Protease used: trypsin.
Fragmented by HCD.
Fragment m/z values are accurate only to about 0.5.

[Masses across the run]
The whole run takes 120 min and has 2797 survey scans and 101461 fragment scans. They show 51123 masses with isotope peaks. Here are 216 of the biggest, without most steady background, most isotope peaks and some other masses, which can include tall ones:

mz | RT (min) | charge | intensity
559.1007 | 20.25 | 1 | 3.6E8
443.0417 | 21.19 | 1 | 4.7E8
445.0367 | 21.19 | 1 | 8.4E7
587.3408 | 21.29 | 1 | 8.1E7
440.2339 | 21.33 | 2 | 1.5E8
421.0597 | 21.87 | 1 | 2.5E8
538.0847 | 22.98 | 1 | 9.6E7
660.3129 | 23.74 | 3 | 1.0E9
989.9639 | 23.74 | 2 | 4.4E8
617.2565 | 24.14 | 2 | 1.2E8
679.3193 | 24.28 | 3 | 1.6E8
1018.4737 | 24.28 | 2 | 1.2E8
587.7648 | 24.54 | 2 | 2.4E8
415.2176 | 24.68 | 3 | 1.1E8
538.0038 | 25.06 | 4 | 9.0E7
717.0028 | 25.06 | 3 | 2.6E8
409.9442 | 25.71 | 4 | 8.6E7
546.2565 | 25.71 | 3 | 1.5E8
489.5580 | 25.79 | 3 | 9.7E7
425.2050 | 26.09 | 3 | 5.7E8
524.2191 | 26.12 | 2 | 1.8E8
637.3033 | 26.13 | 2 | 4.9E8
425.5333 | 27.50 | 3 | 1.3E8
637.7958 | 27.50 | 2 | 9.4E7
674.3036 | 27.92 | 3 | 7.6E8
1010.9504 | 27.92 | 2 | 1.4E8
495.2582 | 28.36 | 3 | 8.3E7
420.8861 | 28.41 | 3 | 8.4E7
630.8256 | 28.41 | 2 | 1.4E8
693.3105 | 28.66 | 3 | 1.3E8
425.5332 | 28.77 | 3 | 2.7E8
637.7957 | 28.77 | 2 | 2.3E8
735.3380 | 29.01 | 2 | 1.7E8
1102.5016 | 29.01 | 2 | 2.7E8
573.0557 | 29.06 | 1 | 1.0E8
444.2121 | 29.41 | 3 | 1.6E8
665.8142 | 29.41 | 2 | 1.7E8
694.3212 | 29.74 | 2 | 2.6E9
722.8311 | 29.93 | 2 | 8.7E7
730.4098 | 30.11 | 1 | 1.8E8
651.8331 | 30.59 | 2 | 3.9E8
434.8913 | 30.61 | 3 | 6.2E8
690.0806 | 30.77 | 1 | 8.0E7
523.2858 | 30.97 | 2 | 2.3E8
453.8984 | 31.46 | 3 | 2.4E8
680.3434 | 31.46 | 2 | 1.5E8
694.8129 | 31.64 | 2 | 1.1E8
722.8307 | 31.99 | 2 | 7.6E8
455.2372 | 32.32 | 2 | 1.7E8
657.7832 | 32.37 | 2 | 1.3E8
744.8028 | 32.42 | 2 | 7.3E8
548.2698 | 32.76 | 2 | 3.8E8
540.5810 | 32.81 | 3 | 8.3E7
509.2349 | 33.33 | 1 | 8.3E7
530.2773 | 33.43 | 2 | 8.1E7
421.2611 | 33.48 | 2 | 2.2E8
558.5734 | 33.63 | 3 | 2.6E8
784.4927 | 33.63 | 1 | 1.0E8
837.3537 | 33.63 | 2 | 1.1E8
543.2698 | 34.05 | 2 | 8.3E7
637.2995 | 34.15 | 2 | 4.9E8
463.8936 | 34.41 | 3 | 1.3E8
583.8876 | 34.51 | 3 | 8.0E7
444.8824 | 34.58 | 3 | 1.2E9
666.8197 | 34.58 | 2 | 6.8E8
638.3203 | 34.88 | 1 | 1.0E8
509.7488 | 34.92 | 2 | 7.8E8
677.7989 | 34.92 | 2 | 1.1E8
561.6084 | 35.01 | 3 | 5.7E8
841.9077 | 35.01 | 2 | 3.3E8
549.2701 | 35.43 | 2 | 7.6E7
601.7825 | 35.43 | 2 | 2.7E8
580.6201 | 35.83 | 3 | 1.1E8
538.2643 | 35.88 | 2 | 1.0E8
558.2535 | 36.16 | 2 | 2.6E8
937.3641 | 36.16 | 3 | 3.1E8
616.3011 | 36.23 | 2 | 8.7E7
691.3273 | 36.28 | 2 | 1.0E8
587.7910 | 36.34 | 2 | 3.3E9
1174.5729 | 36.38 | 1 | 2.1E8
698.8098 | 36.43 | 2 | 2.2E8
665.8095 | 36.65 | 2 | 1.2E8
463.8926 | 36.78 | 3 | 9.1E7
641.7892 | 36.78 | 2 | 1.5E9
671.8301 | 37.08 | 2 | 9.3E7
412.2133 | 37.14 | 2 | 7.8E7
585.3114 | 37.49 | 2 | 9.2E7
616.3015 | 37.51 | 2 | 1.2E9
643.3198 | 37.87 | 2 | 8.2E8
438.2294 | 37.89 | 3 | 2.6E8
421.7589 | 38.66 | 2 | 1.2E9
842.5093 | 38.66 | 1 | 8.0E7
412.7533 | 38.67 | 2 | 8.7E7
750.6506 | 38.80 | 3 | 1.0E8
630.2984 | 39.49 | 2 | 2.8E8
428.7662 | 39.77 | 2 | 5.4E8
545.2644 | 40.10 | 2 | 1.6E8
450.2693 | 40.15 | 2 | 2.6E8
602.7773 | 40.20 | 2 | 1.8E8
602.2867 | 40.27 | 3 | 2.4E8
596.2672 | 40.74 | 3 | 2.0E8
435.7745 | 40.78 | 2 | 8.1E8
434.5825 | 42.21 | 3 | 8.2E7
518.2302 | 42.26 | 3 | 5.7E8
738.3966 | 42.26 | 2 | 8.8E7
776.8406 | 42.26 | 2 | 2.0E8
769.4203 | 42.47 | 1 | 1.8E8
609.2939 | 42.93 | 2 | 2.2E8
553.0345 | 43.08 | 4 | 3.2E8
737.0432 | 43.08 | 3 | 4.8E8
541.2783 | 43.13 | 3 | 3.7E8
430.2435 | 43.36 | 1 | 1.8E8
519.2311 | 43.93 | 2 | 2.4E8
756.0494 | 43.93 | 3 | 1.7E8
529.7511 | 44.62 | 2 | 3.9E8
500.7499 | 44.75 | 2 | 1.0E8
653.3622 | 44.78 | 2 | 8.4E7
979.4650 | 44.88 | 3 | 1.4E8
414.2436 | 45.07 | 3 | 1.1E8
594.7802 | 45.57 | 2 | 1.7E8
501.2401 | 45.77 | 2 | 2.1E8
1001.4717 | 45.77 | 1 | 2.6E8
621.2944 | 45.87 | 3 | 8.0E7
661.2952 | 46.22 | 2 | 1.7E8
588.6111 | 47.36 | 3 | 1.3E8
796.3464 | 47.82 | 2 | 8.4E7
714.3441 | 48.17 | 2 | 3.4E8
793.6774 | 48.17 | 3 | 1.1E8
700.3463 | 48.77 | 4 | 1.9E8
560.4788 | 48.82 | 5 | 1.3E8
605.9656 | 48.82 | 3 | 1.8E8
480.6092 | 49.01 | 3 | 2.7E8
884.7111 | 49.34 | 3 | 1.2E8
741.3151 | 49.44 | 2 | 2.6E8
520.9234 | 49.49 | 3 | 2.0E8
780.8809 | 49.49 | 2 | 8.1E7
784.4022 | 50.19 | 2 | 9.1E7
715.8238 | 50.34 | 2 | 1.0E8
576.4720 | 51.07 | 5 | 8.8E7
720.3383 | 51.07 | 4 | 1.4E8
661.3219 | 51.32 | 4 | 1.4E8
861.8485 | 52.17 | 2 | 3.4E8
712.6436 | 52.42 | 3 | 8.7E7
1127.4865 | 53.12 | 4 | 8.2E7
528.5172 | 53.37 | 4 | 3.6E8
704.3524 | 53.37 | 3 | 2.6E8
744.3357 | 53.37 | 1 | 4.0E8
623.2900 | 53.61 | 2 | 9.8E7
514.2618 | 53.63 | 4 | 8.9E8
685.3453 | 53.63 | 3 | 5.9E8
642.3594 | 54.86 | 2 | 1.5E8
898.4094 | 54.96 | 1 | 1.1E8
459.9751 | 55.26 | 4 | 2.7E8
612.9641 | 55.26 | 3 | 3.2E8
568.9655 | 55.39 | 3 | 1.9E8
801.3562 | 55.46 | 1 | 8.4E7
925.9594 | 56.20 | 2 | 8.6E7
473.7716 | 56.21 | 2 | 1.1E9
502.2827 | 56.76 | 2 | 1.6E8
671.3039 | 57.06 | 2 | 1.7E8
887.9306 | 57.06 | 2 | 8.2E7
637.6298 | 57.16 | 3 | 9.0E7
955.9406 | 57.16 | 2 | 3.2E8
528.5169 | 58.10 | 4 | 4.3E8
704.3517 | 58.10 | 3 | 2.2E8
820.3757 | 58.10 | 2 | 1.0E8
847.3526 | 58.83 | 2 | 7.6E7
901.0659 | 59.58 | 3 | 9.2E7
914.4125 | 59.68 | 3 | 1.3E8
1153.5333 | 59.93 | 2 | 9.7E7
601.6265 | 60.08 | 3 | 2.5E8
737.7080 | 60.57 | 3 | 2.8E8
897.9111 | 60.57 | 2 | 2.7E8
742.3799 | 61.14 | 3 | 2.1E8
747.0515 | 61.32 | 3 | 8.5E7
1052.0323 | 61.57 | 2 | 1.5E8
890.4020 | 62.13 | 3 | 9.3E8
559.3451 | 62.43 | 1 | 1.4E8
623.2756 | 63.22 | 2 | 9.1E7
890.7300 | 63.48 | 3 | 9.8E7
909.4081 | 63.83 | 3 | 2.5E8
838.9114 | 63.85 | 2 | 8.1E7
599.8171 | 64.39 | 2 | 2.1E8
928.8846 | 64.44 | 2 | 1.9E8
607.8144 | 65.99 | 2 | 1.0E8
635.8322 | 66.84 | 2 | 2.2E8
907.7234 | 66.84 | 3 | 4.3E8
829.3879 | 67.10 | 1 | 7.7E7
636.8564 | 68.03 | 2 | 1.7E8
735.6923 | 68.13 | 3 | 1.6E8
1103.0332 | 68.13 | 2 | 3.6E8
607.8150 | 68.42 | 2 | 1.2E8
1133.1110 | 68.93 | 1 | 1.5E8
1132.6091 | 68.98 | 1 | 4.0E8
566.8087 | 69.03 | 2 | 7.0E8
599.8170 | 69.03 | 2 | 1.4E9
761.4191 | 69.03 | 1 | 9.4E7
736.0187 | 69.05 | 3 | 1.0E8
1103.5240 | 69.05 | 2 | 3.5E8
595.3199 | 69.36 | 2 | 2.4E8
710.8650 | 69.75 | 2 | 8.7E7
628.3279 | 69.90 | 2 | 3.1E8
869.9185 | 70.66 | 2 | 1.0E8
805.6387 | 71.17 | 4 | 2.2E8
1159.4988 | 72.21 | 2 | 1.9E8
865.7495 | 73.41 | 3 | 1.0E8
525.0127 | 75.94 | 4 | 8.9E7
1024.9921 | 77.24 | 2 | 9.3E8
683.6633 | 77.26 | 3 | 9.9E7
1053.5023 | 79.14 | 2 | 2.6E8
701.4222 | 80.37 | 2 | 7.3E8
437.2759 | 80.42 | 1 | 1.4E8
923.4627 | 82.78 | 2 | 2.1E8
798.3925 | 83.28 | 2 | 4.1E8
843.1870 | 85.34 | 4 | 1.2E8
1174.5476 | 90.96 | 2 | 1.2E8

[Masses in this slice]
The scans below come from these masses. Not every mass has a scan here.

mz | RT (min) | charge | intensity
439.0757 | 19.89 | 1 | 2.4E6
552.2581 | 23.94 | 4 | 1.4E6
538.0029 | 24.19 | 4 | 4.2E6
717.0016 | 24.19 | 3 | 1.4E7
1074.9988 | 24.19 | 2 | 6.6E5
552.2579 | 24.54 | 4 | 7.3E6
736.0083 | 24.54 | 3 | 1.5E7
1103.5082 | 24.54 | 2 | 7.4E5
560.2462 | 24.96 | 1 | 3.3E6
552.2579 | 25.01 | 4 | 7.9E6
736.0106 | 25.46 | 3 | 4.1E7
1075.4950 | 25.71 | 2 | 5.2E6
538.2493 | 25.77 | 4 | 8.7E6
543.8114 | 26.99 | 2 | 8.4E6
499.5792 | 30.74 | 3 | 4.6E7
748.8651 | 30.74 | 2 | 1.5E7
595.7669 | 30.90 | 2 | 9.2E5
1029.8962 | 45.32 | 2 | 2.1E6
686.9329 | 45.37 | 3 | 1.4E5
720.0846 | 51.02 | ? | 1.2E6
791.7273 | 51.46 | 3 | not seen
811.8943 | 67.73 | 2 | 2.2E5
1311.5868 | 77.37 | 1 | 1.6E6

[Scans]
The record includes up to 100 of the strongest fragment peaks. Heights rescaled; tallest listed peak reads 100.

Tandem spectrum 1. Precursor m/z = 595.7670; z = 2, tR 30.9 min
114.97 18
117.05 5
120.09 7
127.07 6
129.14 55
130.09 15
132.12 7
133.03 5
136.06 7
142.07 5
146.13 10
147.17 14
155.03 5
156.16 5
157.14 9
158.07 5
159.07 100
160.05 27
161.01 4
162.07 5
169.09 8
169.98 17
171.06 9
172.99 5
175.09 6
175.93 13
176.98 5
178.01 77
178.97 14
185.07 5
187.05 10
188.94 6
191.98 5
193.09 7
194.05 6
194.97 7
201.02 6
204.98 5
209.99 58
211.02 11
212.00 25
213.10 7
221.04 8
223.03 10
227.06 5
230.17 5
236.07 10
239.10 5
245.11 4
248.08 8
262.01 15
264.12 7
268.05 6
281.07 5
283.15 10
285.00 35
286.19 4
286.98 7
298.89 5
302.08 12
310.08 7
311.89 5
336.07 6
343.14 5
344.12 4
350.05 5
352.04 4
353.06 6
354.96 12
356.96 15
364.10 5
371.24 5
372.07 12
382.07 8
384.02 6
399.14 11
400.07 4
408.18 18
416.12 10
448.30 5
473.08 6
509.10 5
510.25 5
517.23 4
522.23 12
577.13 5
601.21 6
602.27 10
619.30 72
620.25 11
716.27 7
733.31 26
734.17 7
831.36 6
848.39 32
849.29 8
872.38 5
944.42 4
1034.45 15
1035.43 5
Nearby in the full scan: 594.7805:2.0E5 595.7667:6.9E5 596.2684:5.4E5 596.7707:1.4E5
Likeliest peptide: GVWDNPNC(cam)TK - 99%
What each peak is: 129.14 (a(2)); 147.17 (y(1)); 157.14 (b(2)); 159.07 (Imm-W); 230.17 (y(2)-H2O); 248.08 (y(2)); 343.14 (b(3)); 408.18 (y(3)); 522.23 (y(4)); 601.21 (y(5)-H2O); 602.27 (y(5)-NH3); 619.30 (y(5)); 620.25 (y(5) isotope); 716.27 (y(6)-NH3); 733.31 (y(6)); 734.17 (y(6) isotope); 831.36 (y(7)-NH3); 848.39 (y(7)); 849.29 (y(7) isotope); 1034.45 (y(8)); 1035.43 (y(8) isotope)

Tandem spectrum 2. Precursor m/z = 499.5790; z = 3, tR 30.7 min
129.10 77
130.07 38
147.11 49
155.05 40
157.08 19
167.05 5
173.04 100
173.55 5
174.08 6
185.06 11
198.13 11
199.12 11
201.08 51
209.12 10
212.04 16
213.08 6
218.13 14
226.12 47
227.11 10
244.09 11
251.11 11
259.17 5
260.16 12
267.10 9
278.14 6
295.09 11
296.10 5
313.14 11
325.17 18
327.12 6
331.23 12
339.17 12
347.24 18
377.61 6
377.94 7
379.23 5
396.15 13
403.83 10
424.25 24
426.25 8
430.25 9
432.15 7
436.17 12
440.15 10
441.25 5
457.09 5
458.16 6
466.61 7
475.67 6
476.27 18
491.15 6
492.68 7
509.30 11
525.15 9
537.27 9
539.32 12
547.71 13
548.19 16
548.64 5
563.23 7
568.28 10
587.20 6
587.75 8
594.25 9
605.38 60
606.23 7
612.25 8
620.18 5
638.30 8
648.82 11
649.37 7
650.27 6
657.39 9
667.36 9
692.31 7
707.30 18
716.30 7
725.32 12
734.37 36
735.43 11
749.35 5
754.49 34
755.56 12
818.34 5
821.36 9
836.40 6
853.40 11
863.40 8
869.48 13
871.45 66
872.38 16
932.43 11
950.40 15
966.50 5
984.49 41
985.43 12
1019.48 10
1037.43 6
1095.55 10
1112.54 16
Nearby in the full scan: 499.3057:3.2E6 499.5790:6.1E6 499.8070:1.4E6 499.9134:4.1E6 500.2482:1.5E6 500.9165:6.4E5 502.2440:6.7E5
Likeliest peptide: AESPQLHEEESLK - 99%
What each peak is: 129.10 (y(1)-H2O); 147.11 (y(1)); 173.04 (a(2)); 201.08 (b(2)); 260.16 (y(2)); 347.24 (y(3)); 436.17 (y(7)++); 476.27 (y(4)); 492.68 (y(8)++); 605.38 (y(5) or y(10)++); 648.82 (y(11)++); 716.30 (y(6)-H2O); 734.37 (y(6)); 735.43 (y(6) isotope); 871.45 (y(7)); 872.38 (y(7) isotope); 966.50 (y(8)-H2O); 984.49 (y(8)); 985.43 (y(8) isotope); 1095.55 (y(9)-NH3); 1112.54 (y(9))

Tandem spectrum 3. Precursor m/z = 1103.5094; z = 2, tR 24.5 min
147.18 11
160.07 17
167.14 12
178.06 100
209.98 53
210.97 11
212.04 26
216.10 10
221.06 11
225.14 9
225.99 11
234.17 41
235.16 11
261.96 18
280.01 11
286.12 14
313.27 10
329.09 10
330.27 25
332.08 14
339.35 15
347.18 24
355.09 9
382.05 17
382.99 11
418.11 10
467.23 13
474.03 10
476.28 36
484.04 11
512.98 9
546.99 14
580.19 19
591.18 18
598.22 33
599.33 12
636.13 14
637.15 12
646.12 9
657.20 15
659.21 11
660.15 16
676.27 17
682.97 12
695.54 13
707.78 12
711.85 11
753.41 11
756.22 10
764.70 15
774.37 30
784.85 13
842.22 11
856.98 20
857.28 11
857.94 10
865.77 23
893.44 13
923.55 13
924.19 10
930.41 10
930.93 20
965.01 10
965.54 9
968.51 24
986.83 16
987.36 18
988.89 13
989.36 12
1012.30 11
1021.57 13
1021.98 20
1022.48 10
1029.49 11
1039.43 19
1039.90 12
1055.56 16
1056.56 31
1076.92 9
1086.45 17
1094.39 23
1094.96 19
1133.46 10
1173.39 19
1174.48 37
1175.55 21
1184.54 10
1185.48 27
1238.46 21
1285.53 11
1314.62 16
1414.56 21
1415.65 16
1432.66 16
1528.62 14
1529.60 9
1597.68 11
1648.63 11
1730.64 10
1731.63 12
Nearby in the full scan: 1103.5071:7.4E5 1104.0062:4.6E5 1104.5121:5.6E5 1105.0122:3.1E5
Likeliest peptide: KTSQLTDH(cam)SEETNSDELSK - 90%
What each peak is: 147.18 (y(1)); 212.04 (b(2)-H2O); 216.10 (y(2)-H2O); 234.17 (y(2)); 347.18 (y(3)); 476.28 (y(4)); 591.18 (y(5)); 659.21 (b(6)); 774.37 (b(7)); 893.44 (y(8)); 968.51 (b(8)); 988.89 (y(17)++); 1039.43 (y(18)++); 1055.56 (b(9)); 1094.39 (parent-H2O++); 1133.46 (y(10)-H2O); 1184.54 (b(10)); 1238.46 (y(11)); 1285.53 (a(11)); 1414.56 (b(12) or y(12)-H2O); 1432.66 (y(12)); 1528.62 (b(13)); 1597.68 (b(14)-H2O); 1648.63 (y(14)); 1730.64 (b(15)); 1731.63 (b(15) isotope)

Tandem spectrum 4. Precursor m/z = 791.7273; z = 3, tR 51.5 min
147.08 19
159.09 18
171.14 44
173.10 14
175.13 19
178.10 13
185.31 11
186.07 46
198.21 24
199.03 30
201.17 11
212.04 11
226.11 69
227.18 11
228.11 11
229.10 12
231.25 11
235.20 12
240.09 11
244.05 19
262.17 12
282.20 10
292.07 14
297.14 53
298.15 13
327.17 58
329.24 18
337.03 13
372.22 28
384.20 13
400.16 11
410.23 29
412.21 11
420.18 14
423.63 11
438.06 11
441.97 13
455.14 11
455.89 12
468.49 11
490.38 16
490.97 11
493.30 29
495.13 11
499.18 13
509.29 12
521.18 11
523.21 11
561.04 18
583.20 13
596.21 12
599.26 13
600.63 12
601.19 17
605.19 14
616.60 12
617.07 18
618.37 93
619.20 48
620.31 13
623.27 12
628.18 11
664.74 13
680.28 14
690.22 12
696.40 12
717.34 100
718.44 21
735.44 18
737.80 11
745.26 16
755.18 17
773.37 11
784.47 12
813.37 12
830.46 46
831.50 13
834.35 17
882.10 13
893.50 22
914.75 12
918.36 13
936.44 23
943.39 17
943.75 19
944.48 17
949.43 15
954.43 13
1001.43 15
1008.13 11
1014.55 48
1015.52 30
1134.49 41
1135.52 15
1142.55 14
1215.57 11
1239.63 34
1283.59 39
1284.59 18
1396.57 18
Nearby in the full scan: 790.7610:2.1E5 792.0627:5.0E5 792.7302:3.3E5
Likeliest peptide: VVQYQDTDGQPQALLVGGDQNK - 99%
What each peak is: 147.08 (y(1)); 171.14 (a(2)); 199.03 (b(2)); 327.17 (b(3)); 372.22 (y(3)-NH3); 618.37 (b(5) or y(6)); 680.28 (b(12)++); 717.34 (y(7)); 718.44 (y(7) isotope); 813.37 (y(8)-NH3); 830.46 (y(8)); 831.50 (y(8) isotope); 834.35 (b(7)); 943.39 (y(9)); 949.43 (b(8)); 1014.55 (y(10)); 1015.52 (y(10) isotope); 1134.49 (b(10)); 1135.52 (b(10) isotope); 1142.55 (y(11)); 1239.63 (y(12))

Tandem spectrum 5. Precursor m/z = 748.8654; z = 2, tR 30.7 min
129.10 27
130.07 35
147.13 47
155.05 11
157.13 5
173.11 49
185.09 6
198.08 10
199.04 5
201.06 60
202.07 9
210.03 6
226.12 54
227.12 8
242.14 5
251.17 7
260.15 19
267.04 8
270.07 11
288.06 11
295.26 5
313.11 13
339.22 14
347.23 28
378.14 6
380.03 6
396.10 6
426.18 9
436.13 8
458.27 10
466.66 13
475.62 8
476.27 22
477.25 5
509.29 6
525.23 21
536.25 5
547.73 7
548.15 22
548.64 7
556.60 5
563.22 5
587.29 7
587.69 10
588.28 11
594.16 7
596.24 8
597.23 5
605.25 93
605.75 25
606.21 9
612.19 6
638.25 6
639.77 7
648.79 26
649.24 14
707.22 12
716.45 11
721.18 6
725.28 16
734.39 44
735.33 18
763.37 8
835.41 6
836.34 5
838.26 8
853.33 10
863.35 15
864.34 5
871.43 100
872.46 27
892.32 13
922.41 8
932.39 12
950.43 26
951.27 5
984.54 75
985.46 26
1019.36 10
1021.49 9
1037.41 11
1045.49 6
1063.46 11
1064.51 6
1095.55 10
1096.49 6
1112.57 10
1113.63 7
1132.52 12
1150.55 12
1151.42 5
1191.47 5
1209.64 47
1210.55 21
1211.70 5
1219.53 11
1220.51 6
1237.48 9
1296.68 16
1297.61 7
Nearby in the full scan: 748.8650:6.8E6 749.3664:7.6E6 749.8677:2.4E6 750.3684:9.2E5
Same neutral mass as scan 2, at another charge and at about the same time. The peaks in common include that scan's y(3), y(4), y(6), y(7), y(7)++, y(8), y(9) and y(11)++.
Likeliest peptide: AESPQLHEEESLK - 99%
What each peak is: 129.10 (y(1)-H2O); 130.07 (y(1)-NH3); 147.13 (y(1)); 173.11 (a(2)); 201.06 (b(2)); 242.14 (y(2)-H2O); 260.15 (a(3) or y(2)); 270.07 (b(3)-H2O); 288.06 (b(3)); 347.23 (y(3)); 436.13 (y(7)++); 458.27 (y(4)-H2O); 476.27 (y(4)); 477.25 (y(4) isotope); 587.29 (y(5)-H2O); 588.28 (y(5)-NH3); 605.25 (y(5)); 648.79 (y(11)++); 734.39 (y(6)); 735.33 (y(6) isotope); 763.37 (b(7)); 871.43 (y(7)); 872.46 (y(7) isotope); 892.32 (b(8)); 984.54 (y(8)); 985.46 (y(8) isotope); 1021.49 (b(9)); 1095.55 (y(9)-NH3); 1096.49 (y(9)-NH3 isotope); 1112.57 (y(9)); 1113.63 (y(9) isotope); 1132.52 (b(10)-H2O); 1150.55 (b(10)); 1151.42 (b(10) isotope); 1209.64 (y(10)); 1210.55 (y(10) isotope); 1219.53 (b(11)-H2O); 1237.48 (b(11)); 1296.68 (y(11)); 1297.61 (y(11) isotope)

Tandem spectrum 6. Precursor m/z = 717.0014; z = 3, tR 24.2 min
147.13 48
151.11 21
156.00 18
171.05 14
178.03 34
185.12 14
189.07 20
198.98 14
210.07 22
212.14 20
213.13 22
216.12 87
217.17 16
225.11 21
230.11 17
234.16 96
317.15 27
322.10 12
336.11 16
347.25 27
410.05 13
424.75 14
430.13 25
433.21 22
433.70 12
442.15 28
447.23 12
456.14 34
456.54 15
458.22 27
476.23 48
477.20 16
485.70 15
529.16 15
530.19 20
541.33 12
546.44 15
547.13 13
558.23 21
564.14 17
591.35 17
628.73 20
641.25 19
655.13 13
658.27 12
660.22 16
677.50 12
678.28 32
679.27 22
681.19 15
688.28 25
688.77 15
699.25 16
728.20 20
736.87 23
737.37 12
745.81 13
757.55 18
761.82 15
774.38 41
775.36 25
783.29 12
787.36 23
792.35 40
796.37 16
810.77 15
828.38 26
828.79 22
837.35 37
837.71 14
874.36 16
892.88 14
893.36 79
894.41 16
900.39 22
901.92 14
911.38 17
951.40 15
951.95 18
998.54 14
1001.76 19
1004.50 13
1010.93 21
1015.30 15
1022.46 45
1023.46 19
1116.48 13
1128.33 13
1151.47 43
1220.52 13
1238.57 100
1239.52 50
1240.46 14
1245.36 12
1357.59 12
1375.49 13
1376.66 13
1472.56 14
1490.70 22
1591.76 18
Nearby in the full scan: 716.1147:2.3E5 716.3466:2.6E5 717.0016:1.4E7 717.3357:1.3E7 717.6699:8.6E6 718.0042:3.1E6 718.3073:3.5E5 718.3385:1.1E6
Against scan 3, this peptide measures about 57.02 Da lighter. Shared peaks include that scan's b(7), y(1), y(2), y(3), y(4), y(5), y(8) and y(11). Moved by the same mass, divided by the ion's charge: scan 3's b(8) to 911.38, b(9) to 998.54, y(12) to 1375.49, y(14) to 1591.76, y(18)++ to 1010.93.
Likeliest peptide: KTSQLTDHSEETNSDELSK - 99%
What each peak is: 147.13 (y(1)); 212.14 (b(2)-H2O); 213.13 (b(2)-NH3); 216.12 (y(2)-H2O); 230.11 (b(2)); 234.16 (y(2)); 317.15 (b(3)); 347.25 (y(3)); 456.14 (b(8)++); 458.22 (y(4)-H2O); 476.23 (y(4)); 477.20 (y(4) isotope); 541.33 (b(5)-NH3); 558.23 (b(5)); 591.35 (y(5)); 628.73 (b(11)++); 678.28 (y(6)); 688.28 (y(12)++); 745.81 (y(13)++); 774.38 (b(7)); 792.35 (y(7)); 796.37 (y(14)++); 828.38 (b(15)-H2O++); 837.35 (b(15)++); 892.88 (b(16)-H2O++); 893.36 (y(8)); 901.92 (b(16)++); 911.38 (b(8)); 998.54 (b(9)); 1010.93 (y(18)++); 1022.46 (y(9)); 1023.46 (y(9) isotope); 1151.47 (y(10)); 1238.57 (y(11)); 1239.52 (y(11) isotope); 1357.59 (b(12)); 1375.49 (y(12)); 1376.66 (y(12) isotope); 1490.70 (y(13)); 1591.76 (y(14))

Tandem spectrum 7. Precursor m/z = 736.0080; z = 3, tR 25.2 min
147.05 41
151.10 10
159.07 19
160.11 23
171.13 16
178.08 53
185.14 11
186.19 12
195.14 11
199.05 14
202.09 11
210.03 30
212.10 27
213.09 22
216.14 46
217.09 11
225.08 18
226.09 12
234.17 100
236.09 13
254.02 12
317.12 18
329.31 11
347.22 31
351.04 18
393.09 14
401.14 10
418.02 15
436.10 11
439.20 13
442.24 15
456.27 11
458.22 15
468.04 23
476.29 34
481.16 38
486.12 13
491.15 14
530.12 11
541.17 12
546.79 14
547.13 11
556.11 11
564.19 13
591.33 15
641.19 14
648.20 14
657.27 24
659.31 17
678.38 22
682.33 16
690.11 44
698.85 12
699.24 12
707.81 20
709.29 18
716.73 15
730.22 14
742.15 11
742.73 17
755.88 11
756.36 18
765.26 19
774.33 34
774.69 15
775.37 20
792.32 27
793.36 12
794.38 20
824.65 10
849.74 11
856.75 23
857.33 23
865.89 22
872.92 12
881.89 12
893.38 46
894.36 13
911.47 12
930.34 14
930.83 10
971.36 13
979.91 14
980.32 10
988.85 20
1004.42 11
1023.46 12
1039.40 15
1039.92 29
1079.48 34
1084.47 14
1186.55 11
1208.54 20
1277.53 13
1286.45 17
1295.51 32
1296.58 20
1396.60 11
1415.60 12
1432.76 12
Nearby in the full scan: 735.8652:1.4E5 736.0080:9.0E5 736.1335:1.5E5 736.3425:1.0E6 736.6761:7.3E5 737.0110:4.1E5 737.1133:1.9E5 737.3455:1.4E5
The same neutral mass as scan 3, in a different charge state. A modification may sit on another residue here, which would move the fragments between the two sites. The peaks in common include scan 3's y(1), y(2), y(3), y(4), y(5), y(8), y(17)++ and y(18)++.
Likeliest peptide: KTSQLTDHSEE(cam)TNSDELSK - 75%; alternatively KTSQLTDHSE(cam)ETNSDELSK - 15%
Positional isomers that this scan does not fully resolve.
What each peak is (first sequence): 147.05 (y(1)); 159.07 (b(3)++); 212.10 (b(2)-H2O); 216.14 (y(2)-H2O); 234.17 (y(2)); 317.12 (b(3)); 347.22 (y(3)); 456.27 (b(8)++); 458.22 (y(4)-H2O); 476.29 (y(4)); 564.19 (b(10)++); 591.33 (y(5)); 648.20 (y(11)++ or b(11)-H2O++); 657.27 (b(11)++); 659.31 (b(6)); 678.38 (y(6)); 707.81 (b(12)++ or y(12)-H2O++); 716.73 (y(12)++); 730.22 (parent-H2O+++); 755.88 (b(13)-H2O++); 774.33 (y(13)++ or b(7)); 792.32 (y(7)); 793.36 (y(7) isotope); 865.89 (b(15)++); 881.89 (y(15)++); 893.38 (y(8)); 894.36 (y(8) isotope); 911.47 (b(8)); 930.34 (b(16)++); 988.85 (y(17)++); 1039.92 (y(18)++); 1079.48 (y(9)); 1208.54 (y(10)); 1295.51 (y(11)); 1296.58 (y(11) isotope); 1396.60 (b(12)-H2O); 1415.60 (y(12)-NH3)

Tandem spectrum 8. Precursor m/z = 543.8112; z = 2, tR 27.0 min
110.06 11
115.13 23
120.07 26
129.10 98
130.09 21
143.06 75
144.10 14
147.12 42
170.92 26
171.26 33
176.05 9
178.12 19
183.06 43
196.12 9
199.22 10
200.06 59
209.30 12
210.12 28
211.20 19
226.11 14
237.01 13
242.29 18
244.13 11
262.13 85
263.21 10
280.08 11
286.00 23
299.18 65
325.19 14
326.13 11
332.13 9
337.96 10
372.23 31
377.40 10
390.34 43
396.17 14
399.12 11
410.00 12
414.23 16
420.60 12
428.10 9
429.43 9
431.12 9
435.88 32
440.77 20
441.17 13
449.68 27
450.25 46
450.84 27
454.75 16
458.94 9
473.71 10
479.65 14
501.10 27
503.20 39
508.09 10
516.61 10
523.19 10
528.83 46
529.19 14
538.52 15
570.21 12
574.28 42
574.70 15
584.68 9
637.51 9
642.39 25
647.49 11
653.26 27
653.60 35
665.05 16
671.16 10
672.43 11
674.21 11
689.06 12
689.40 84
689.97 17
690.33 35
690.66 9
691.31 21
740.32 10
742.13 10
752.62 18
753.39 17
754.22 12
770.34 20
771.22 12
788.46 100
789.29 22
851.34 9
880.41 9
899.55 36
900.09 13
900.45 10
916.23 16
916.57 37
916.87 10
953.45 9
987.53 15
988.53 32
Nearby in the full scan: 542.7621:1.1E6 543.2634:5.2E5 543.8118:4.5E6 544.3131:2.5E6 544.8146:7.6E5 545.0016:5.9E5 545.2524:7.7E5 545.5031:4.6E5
Likeliest peptide: VAQVDALKDK - 99%
What each peak is: 129.10 (y(1)-H2O); 143.06 (a(2)); 147.12 (y(1)); 171.26 (b(2)); 244.13 (y(2)-H2O); 262.13 (y(2)); 299.18 (b(3)); 390.34 (y(3)); 458.94 (y(8)++); 503.20 (y(4)); 574.28 (y(5)); 689.40 (y(6)); 788.46 (y(7)); 789.29 (y(7) isotope); 916.57 (y(8)); 987.53 (y(9))

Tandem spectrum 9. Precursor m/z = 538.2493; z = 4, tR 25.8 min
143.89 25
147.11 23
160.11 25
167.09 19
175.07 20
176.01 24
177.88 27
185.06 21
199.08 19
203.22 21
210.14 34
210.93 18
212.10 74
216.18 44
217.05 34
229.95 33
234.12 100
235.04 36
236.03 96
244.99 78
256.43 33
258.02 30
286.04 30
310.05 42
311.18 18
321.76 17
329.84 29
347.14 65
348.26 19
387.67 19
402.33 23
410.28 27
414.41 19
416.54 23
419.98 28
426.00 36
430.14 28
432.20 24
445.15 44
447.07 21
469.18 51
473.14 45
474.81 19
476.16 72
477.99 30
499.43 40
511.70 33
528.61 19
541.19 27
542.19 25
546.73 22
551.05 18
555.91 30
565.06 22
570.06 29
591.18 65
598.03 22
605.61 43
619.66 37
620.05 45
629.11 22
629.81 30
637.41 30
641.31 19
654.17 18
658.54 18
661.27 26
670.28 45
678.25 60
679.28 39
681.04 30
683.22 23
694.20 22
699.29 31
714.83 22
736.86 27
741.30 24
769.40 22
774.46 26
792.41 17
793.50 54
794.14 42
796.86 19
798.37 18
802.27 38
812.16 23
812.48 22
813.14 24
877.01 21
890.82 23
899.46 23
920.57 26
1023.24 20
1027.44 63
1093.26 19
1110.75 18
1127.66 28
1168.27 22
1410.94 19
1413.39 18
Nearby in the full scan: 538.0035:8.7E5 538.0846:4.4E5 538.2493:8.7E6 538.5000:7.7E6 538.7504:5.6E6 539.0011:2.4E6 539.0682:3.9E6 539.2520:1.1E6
Against scan 6, the neutral mass is about 0.99 Da heavier. The peaks in common include scan 6's b(7), y(1), y(2), y(3), y(4), y(5), y(6) and y(14)++.
Likeliest peptide: KTSQLTDHSEETN(deam)SDELSK - 70%; alternatively none of these - 30%
What each peak is: 147.11 (y(1)); 212.10 (b(2)-H2O); 229.95 (b(2)); 234.12 (y(2)); 347.14 (y(3)); 387.67 (b(7)++); 445.15 (b(4)); 476.16 (y(4)); 541.19 (b(5)-NH3); 591.18 (y(5)); 641.31 (b(6)-H2O); 661.27 (y(6)-NH3); 670.28 (b(12)-H2O++); 678.25 (y(6)); 736.86 (b(13)++); 774.46 (b(7)); 796.86 (y(14)++); 1023.24 (y(9))

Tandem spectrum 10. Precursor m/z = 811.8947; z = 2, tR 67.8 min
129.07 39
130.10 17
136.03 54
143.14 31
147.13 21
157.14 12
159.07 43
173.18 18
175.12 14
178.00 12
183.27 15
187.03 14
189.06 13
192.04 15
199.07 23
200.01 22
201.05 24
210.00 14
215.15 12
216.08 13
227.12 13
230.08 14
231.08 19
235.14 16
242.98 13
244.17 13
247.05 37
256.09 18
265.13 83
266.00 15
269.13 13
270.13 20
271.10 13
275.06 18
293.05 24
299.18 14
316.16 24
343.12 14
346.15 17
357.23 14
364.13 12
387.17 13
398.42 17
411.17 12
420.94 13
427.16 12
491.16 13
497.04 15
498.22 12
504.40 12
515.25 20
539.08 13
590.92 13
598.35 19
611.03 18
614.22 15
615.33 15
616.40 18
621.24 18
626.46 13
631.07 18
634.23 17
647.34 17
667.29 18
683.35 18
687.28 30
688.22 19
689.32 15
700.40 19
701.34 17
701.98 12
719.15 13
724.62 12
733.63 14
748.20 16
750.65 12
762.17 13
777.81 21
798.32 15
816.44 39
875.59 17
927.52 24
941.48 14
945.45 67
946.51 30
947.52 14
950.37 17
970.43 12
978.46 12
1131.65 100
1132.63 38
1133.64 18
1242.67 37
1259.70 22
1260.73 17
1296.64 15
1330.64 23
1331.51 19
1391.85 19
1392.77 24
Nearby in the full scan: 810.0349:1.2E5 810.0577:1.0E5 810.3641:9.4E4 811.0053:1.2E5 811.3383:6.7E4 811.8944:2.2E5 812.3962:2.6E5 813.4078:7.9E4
Likeliest peptide: EYAQWEEATRNLL - 99%
What each peak is: 136.03 (Imm-Y); 159.07 (Imm-W); 227.12 (y(2)-H2O); 265.13 (a(2)); 275.06 (b(2)-H2O); 293.05 (b(2)); 346.15 (b(3)-H2O); 364.13 (b(3)); 515.25 (y(4)); 598.35 (y(5)-H2O); 616.40 (y(5)); 687.28 (y(6)); 816.44 (y(7)); 945.45 (y(8)); 946.51 (y(8) isotope); 1131.65 (y(9)); 1132.63 (y(9) isotope); 1259.70 (y(10)); 1260.73 (y(10) isotope); 1330.64 (y(11)); 1331.51 (y(11) isotope)

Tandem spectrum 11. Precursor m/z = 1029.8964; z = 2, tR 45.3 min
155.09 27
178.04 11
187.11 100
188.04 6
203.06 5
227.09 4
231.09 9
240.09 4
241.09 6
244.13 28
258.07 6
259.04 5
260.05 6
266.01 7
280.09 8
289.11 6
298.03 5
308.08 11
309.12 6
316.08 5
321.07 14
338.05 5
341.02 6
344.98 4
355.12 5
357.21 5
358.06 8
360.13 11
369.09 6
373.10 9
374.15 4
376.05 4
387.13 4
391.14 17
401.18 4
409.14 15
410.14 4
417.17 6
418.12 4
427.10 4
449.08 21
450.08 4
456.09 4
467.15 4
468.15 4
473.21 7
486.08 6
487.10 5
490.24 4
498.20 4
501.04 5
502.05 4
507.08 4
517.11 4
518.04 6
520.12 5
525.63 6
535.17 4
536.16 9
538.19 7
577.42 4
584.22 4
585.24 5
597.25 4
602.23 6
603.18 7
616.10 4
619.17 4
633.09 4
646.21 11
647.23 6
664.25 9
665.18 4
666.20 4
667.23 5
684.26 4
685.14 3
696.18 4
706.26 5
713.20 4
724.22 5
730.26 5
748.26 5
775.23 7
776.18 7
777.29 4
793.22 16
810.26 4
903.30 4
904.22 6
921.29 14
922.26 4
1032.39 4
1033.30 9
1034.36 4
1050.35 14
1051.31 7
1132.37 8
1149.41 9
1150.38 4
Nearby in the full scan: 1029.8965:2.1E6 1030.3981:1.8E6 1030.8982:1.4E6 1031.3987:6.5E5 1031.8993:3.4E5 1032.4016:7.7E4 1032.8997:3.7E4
Likeliest peptide: C(cam)C(cam)QSQEQEVC(cam)FTEEGPA - 99%
What each peak is: 187.11 (y(2)); 244.13 (y(3)); 321.07 (b(2)); 355.12 (y(4)-H2O); 373.10 (y(4)); 449.08 (b(3)); 450.08 (b(3) isotope); 518.04 (b(4)-H2O); 536.16 (b(4)); 585.24 (y(6)-H2O); 603.18 (y(6)); 646.21 (b(5)-H2O); 664.25 (b(5)); 665.18 (b(5) isotope); 775.23 (b(6)-H2O); 776.18 (b(6)-NH3); 777.29 (b(6)-NH3 isotope); 793.22 (b(6)); 903.30 (b(7)-H2O); 904.22 (b(7)-NH3); 921.29 (b(7)); 922.26 (b(7) isotope); 1032.39 (b(8)-H2O); 1033.30 (b(8)-NH3); 1034.36 (b(8)-NH3 isotope); 1050.35 (b(8)); 1051.31 (b(8) isotope); 1132.37 (b(9)-NH3); 1149.41 (b(9)); 1150.38 (b(9) isotope)

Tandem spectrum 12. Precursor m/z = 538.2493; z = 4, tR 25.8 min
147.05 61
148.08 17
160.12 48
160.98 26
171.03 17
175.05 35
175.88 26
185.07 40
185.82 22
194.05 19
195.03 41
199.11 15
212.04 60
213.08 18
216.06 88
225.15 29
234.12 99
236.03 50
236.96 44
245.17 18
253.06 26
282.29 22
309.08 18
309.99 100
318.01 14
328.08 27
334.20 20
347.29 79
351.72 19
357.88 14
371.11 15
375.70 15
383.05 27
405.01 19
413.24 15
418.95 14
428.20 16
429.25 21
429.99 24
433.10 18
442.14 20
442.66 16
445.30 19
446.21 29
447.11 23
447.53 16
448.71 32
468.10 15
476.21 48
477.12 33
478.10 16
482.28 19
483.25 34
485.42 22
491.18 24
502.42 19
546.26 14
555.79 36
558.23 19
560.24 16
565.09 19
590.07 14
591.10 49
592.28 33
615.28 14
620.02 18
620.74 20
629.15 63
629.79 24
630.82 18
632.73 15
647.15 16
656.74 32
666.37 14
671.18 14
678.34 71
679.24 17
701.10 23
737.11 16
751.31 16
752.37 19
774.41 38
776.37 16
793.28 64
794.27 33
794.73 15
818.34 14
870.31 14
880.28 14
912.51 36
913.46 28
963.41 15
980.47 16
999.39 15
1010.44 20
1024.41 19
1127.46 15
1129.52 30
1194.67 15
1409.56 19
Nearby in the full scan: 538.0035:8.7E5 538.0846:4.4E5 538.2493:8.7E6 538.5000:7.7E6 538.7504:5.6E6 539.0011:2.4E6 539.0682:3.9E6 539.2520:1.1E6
Relative to scan 6, the neutral mass is about 0.99 Da heavier. Shared peaks include that scan's b(7), b(11)++, y(1), y(2), y(3), y(4), y(5) and y(6).
Likeliest peptide: KTSQLTDHSEETN(deam)SDELSK - 98%
What each peak is: 147.05 (y(1)); 234.12 (y(2)); 347.29 (y(3)); 428.20 (b(4)-NH3); 445.30 (b(4)); 476.21 (y(4)); 558.23 (b(5)); 591.10 (y(5)); 629.15 (b(11)++); 678.34 (y(6)); 774.41 (b(7)); 793.28 (y(7)); 794.27 (y(7) isotope); 980.47 (b(9)-H2O); 1127.46 (b(10))

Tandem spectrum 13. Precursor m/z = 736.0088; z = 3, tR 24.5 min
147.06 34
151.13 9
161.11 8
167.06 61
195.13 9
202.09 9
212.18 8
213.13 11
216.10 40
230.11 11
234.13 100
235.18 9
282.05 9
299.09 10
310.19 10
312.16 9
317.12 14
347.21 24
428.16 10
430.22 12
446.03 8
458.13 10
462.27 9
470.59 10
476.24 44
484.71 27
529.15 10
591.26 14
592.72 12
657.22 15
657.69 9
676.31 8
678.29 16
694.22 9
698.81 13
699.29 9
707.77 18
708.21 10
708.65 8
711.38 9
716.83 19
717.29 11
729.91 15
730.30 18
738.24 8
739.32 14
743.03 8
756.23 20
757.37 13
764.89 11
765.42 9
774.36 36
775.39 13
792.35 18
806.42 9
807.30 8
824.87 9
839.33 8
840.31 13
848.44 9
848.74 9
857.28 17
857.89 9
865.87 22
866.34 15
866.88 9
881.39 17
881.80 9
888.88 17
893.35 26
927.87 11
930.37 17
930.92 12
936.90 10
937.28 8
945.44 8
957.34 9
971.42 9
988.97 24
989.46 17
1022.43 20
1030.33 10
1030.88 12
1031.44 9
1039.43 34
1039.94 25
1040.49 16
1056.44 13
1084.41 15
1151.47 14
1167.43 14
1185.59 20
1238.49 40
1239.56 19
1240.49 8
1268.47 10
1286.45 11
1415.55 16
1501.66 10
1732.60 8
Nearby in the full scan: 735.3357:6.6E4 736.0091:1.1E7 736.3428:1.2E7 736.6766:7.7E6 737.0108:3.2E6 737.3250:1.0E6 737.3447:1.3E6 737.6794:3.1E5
The same neutral mass as scan 3, at another charge and at about the same time. The peaks in common include scan 3's y(2), y(3), y(4), y(5), y(8), y(11), y(17)++ and y(18)++.
Likeliest peptide: KTSQLTDH(cam)SEETNSDELSK - 75%; alternatively none of these - 25%
What each peak is: 147.06 (y(1)); 202.09 (a(2)); 213.13 (b(2)-NH3); 216.10 (y(2)-H2O); 230.11 (b(2)); 234.13 (y(2)); 317.12 (b(3)); 347.21 (y(3)); 428.16 (b(4)-NH3); 476.24 (y(4)); 484.71 (b(8)++); 591.26 (y(5)); 592.72 (b(10)++); 657.22 (b(11)++); 678.29 (y(6)); 698.81 (b(12)-H2O++); 707.77 (b(12)++ or y(12)-H2O++); 716.83 (y(12)++); 730.30 (parent-H2O+++); 764.89 (b(13)++); 774.36 (b(7) or y(13)++); 792.35 (y(7)); 824.87 (y(14)++); 865.87 (b(15)++); 881.39 (y(15)++); 893.35 (y(8)); 930.37 (b(16)++); 945.44 (y(16)++); 988.97 (y(17)++); 1022.43 (y(9)); 1030.33 (b(18)++ or y(18)-H2O++); 1039.43 (y(18)++); 1151.47 (y(10)); 1238.49 (y(11)); 1239.56 (y(11) isotope); 1415.55 (y(12)-NH3)

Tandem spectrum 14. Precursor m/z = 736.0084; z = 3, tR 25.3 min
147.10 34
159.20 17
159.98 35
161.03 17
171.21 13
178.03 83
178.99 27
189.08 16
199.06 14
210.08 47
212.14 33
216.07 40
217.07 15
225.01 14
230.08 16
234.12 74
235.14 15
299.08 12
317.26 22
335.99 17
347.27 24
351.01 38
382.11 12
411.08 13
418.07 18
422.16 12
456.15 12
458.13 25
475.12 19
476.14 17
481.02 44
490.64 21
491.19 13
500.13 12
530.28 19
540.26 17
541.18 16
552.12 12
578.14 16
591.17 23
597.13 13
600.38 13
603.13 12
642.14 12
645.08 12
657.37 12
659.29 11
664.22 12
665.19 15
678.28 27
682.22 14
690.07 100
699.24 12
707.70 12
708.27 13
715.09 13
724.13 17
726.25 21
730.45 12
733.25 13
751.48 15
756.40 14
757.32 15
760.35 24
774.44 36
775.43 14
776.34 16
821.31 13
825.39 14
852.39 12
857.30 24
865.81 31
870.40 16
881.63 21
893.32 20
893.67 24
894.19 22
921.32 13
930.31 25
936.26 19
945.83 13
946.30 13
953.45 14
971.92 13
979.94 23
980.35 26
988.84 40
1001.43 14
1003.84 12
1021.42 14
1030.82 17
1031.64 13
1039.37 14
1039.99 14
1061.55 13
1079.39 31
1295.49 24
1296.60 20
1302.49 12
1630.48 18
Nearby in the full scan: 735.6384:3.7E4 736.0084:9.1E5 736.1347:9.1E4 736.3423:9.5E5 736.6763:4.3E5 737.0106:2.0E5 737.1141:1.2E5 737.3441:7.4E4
The same neutral mass as scan 3, in a different charge state. A modification may sit on another residue here, which would move the fragments between the two sites. Shared peaks include scan 3's b(6), y(1), y(2), y(3), y(5), y(8), y(17)++ and y(18)++.
Likeliest peptide: KTSQLTDHSEE(cam)TNSDELSK - 80%; alternatively KTSQLTDHSE(cam)ETNSDELSK - 10%
Positional isomers that this scan does not fully resolve.
What each peak is (first sequence): 147.10 (y(1)); 159.20 (b(3)++); 212.14 (b(2)-H2O); 216.07 (y(2)-H2O); 230.08 (b(2)); 234.12 (y(2)); 299.08 (b(3)-H2O); 317.26 (b(3)); 347.27 (y(3)); 540.26 (y(9)++ or b(5)-H2O); 591.17 (y(5)); 657.37 (b(11)++); 659.29 (b(6)); 678.28 (y(6)); 707.70 (b(12)++ or y(12)-H2O++); 757.32 (b(7)-NH3); 774.44 (b(7) or y(13)++); 865.81 (b(15)++); 881.63 (y(15)++); 893.32 (y(8)); 930.31 (b(16)++); 945.83 (y(16)++); 988.84 (y(17)++); 1039.37 (y(18)++); 1079.39 (y(9)); 1295.49 (y(11)); 1296.60 (y(11) isotope)

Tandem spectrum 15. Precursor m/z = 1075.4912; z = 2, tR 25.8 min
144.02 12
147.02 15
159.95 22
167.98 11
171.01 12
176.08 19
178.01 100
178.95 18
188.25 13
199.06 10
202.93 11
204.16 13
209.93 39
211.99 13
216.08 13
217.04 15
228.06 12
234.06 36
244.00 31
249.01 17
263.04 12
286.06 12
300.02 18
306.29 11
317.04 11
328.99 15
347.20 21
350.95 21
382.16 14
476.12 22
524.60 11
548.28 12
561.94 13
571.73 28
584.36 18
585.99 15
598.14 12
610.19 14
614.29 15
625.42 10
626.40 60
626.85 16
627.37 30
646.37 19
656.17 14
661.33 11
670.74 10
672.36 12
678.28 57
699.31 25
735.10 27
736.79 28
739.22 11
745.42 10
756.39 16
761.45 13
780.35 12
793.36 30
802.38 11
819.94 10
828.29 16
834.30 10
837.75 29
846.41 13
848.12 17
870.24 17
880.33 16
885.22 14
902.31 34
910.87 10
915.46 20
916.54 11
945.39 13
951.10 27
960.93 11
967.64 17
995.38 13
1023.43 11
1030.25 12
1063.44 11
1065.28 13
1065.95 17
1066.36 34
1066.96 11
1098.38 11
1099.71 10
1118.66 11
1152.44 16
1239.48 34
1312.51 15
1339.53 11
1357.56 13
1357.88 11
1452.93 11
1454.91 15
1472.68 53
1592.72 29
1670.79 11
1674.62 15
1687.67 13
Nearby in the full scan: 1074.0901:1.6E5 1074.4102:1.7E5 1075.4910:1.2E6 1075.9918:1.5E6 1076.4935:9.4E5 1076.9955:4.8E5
Same neutral mass as scan 12, at another charge and at about the same time. The peaks in common include scan 12's y(1), y(2), y(3), y(4), y(6) and y(7).
Likeliest peptide: KTSQLTDHSEETN(deam)SDELSK - 99%
What each peak is: 147.02 (y(1)); 216.08 (y(2)-H2O); 234.06 (y(2)); 317.04 (b(3)); 347.20 (y(3)); 476.12 (y(4)); 678.28 (y(6)); 756.39 (b(7)-H2O); 793.36 (y(7)); 902.31 (b(16)++); 960.93 (y(17)++); 1023.43 (y(9)); 1066.36 (parent-H2O++); 1152.44 (y(10)); 1239.48 (y(11)); 1339.53 (b(12)-H2O); 1357.56 (b(12)); 1472.68 (b(13)); 1592.72 (y(14)); 1674.62 (b(15)); 1687.67 (y(15)-H2O)

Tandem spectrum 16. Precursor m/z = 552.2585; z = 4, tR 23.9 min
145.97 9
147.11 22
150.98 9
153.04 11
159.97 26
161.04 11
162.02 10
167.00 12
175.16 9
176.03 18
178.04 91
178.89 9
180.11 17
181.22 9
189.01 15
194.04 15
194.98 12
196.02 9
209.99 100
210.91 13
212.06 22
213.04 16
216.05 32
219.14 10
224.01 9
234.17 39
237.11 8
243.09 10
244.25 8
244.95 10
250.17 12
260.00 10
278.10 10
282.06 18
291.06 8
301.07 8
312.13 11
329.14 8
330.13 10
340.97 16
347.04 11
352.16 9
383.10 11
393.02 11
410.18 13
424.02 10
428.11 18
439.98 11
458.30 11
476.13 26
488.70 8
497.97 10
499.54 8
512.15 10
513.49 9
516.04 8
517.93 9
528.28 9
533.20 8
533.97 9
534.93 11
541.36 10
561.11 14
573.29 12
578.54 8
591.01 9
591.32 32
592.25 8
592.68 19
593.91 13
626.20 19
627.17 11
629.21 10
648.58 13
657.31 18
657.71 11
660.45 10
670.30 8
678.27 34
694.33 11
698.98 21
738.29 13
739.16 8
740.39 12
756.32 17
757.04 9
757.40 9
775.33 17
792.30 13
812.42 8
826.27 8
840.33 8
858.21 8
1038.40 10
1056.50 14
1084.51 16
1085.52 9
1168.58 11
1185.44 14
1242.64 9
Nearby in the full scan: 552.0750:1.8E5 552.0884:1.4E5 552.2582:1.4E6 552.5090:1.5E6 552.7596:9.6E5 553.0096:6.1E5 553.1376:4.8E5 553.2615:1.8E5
Likeliest peptide: not identified

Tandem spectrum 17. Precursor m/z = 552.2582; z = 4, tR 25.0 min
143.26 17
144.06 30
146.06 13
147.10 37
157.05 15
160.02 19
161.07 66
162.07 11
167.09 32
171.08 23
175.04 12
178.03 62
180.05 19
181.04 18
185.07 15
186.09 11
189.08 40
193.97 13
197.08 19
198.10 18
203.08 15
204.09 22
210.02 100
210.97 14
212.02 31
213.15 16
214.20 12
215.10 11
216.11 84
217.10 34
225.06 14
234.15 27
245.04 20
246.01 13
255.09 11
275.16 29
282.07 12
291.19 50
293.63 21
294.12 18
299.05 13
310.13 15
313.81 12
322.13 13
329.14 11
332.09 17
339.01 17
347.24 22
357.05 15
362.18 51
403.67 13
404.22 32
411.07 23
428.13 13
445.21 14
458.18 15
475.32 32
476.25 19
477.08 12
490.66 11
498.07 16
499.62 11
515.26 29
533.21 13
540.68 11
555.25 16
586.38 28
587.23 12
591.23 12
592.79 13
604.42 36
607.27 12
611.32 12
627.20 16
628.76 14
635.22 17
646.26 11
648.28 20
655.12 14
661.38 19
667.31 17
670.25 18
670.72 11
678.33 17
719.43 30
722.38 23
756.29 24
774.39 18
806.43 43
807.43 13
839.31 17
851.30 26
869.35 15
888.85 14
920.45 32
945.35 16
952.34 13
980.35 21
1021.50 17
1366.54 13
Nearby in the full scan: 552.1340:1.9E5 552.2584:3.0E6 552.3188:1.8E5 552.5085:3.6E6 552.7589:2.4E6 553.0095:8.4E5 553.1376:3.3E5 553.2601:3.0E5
Likeliest peptide: unassigned

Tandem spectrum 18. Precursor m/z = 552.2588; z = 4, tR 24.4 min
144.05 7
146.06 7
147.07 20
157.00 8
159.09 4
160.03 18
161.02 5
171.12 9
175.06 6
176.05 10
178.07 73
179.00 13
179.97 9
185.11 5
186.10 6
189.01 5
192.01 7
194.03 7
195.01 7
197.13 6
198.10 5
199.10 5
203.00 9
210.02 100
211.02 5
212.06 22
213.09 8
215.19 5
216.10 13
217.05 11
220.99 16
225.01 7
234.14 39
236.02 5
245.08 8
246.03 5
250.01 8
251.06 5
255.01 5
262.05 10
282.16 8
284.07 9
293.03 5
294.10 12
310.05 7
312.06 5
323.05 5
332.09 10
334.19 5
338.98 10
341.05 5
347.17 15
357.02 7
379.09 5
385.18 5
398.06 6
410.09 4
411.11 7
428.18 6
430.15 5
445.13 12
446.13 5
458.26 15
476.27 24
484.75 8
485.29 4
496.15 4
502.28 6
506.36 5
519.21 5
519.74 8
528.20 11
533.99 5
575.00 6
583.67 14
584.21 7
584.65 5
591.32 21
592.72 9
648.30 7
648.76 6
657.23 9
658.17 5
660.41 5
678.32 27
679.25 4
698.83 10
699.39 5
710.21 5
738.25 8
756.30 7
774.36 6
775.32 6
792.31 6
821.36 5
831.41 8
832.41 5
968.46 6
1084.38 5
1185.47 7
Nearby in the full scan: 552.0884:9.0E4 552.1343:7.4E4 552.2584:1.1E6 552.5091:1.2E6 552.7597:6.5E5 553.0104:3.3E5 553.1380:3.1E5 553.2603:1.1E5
Likeliest peptide: (cam)-KTSQLTDHSEETNSDELSK - 45%; alternatively KTSQLTDH(cam)SEETNSDELSK - 15%; alternatively KTSQLTD(cam)HSEETNSDELSK - 10%; alternatively none of these - 30%
Positional isomers that this scan does not fully resolve.
What each peak is (first sequence): 147.07 (y(1)); 186.10 (b(1)); 216.10 (y(2)-H2O); 234.14 (y(2)); 347.17 (y(3)); 458.26 (y(4)-H2O); 476.27 (y(4)); 484.75 (b(8)++); 502.28 (b(4)); 528.20 (b(9)++); 583.67 (b(10)-H2O++); 591.32 (y(5)); 592.72 (b(10)++); 657.23 (b(11)++); 678.32 (y(6)); 698.83 (b(12)-H2O++); 774.36 (y(7)-H2O); 792.31 (y(7)); 831.41 (b(7)); 832.41 (b(7) isotope); 968.46 (b(8))

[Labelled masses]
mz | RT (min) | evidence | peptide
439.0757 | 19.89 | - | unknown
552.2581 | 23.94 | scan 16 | unknown
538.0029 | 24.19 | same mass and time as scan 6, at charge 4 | KTSQLTDHSEETNSDELSK
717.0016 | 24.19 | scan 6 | KTSQLTDHSEETNSDELSK
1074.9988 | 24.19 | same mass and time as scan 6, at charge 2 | KTSQLTDHSEETNSDELSK
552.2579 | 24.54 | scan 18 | (cam)-KTSQLTDHSEETNSDELSK (only a guess)
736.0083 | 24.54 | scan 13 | KTSQLTDH(cam)SEETNSDELSK (uncertain)
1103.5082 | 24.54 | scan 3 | KTSQLTDH(cam)SEETNSDELSK
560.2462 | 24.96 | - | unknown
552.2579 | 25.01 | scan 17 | unknown
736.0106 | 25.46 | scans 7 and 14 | KTSQLTDHSEE(cam)TNSDELSK (site uncertain)
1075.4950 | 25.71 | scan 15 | KTSQLTDHSEETN(deam)SDELSK
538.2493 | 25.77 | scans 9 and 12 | KTSQLTDHSEETN(deam)SDELSK
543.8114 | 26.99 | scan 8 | VAQVDALKDK
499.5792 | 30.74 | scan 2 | AESPQLHEEESLK
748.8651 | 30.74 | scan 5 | AESPQLHEEESLK
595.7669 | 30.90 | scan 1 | GVWDNPNC(cam)TK
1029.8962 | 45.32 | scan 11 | C(cam)C(cam)QSQEQEVC(cam)FTEEGPA
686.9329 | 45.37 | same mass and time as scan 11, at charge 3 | C(cam)C(cam)QSQEQEVC(cam)FTEEGPA
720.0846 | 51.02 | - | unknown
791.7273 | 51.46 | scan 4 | VVQYQDTDGQPQALLVGGDQNK
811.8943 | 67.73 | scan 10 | EYAQWEEATRNLL
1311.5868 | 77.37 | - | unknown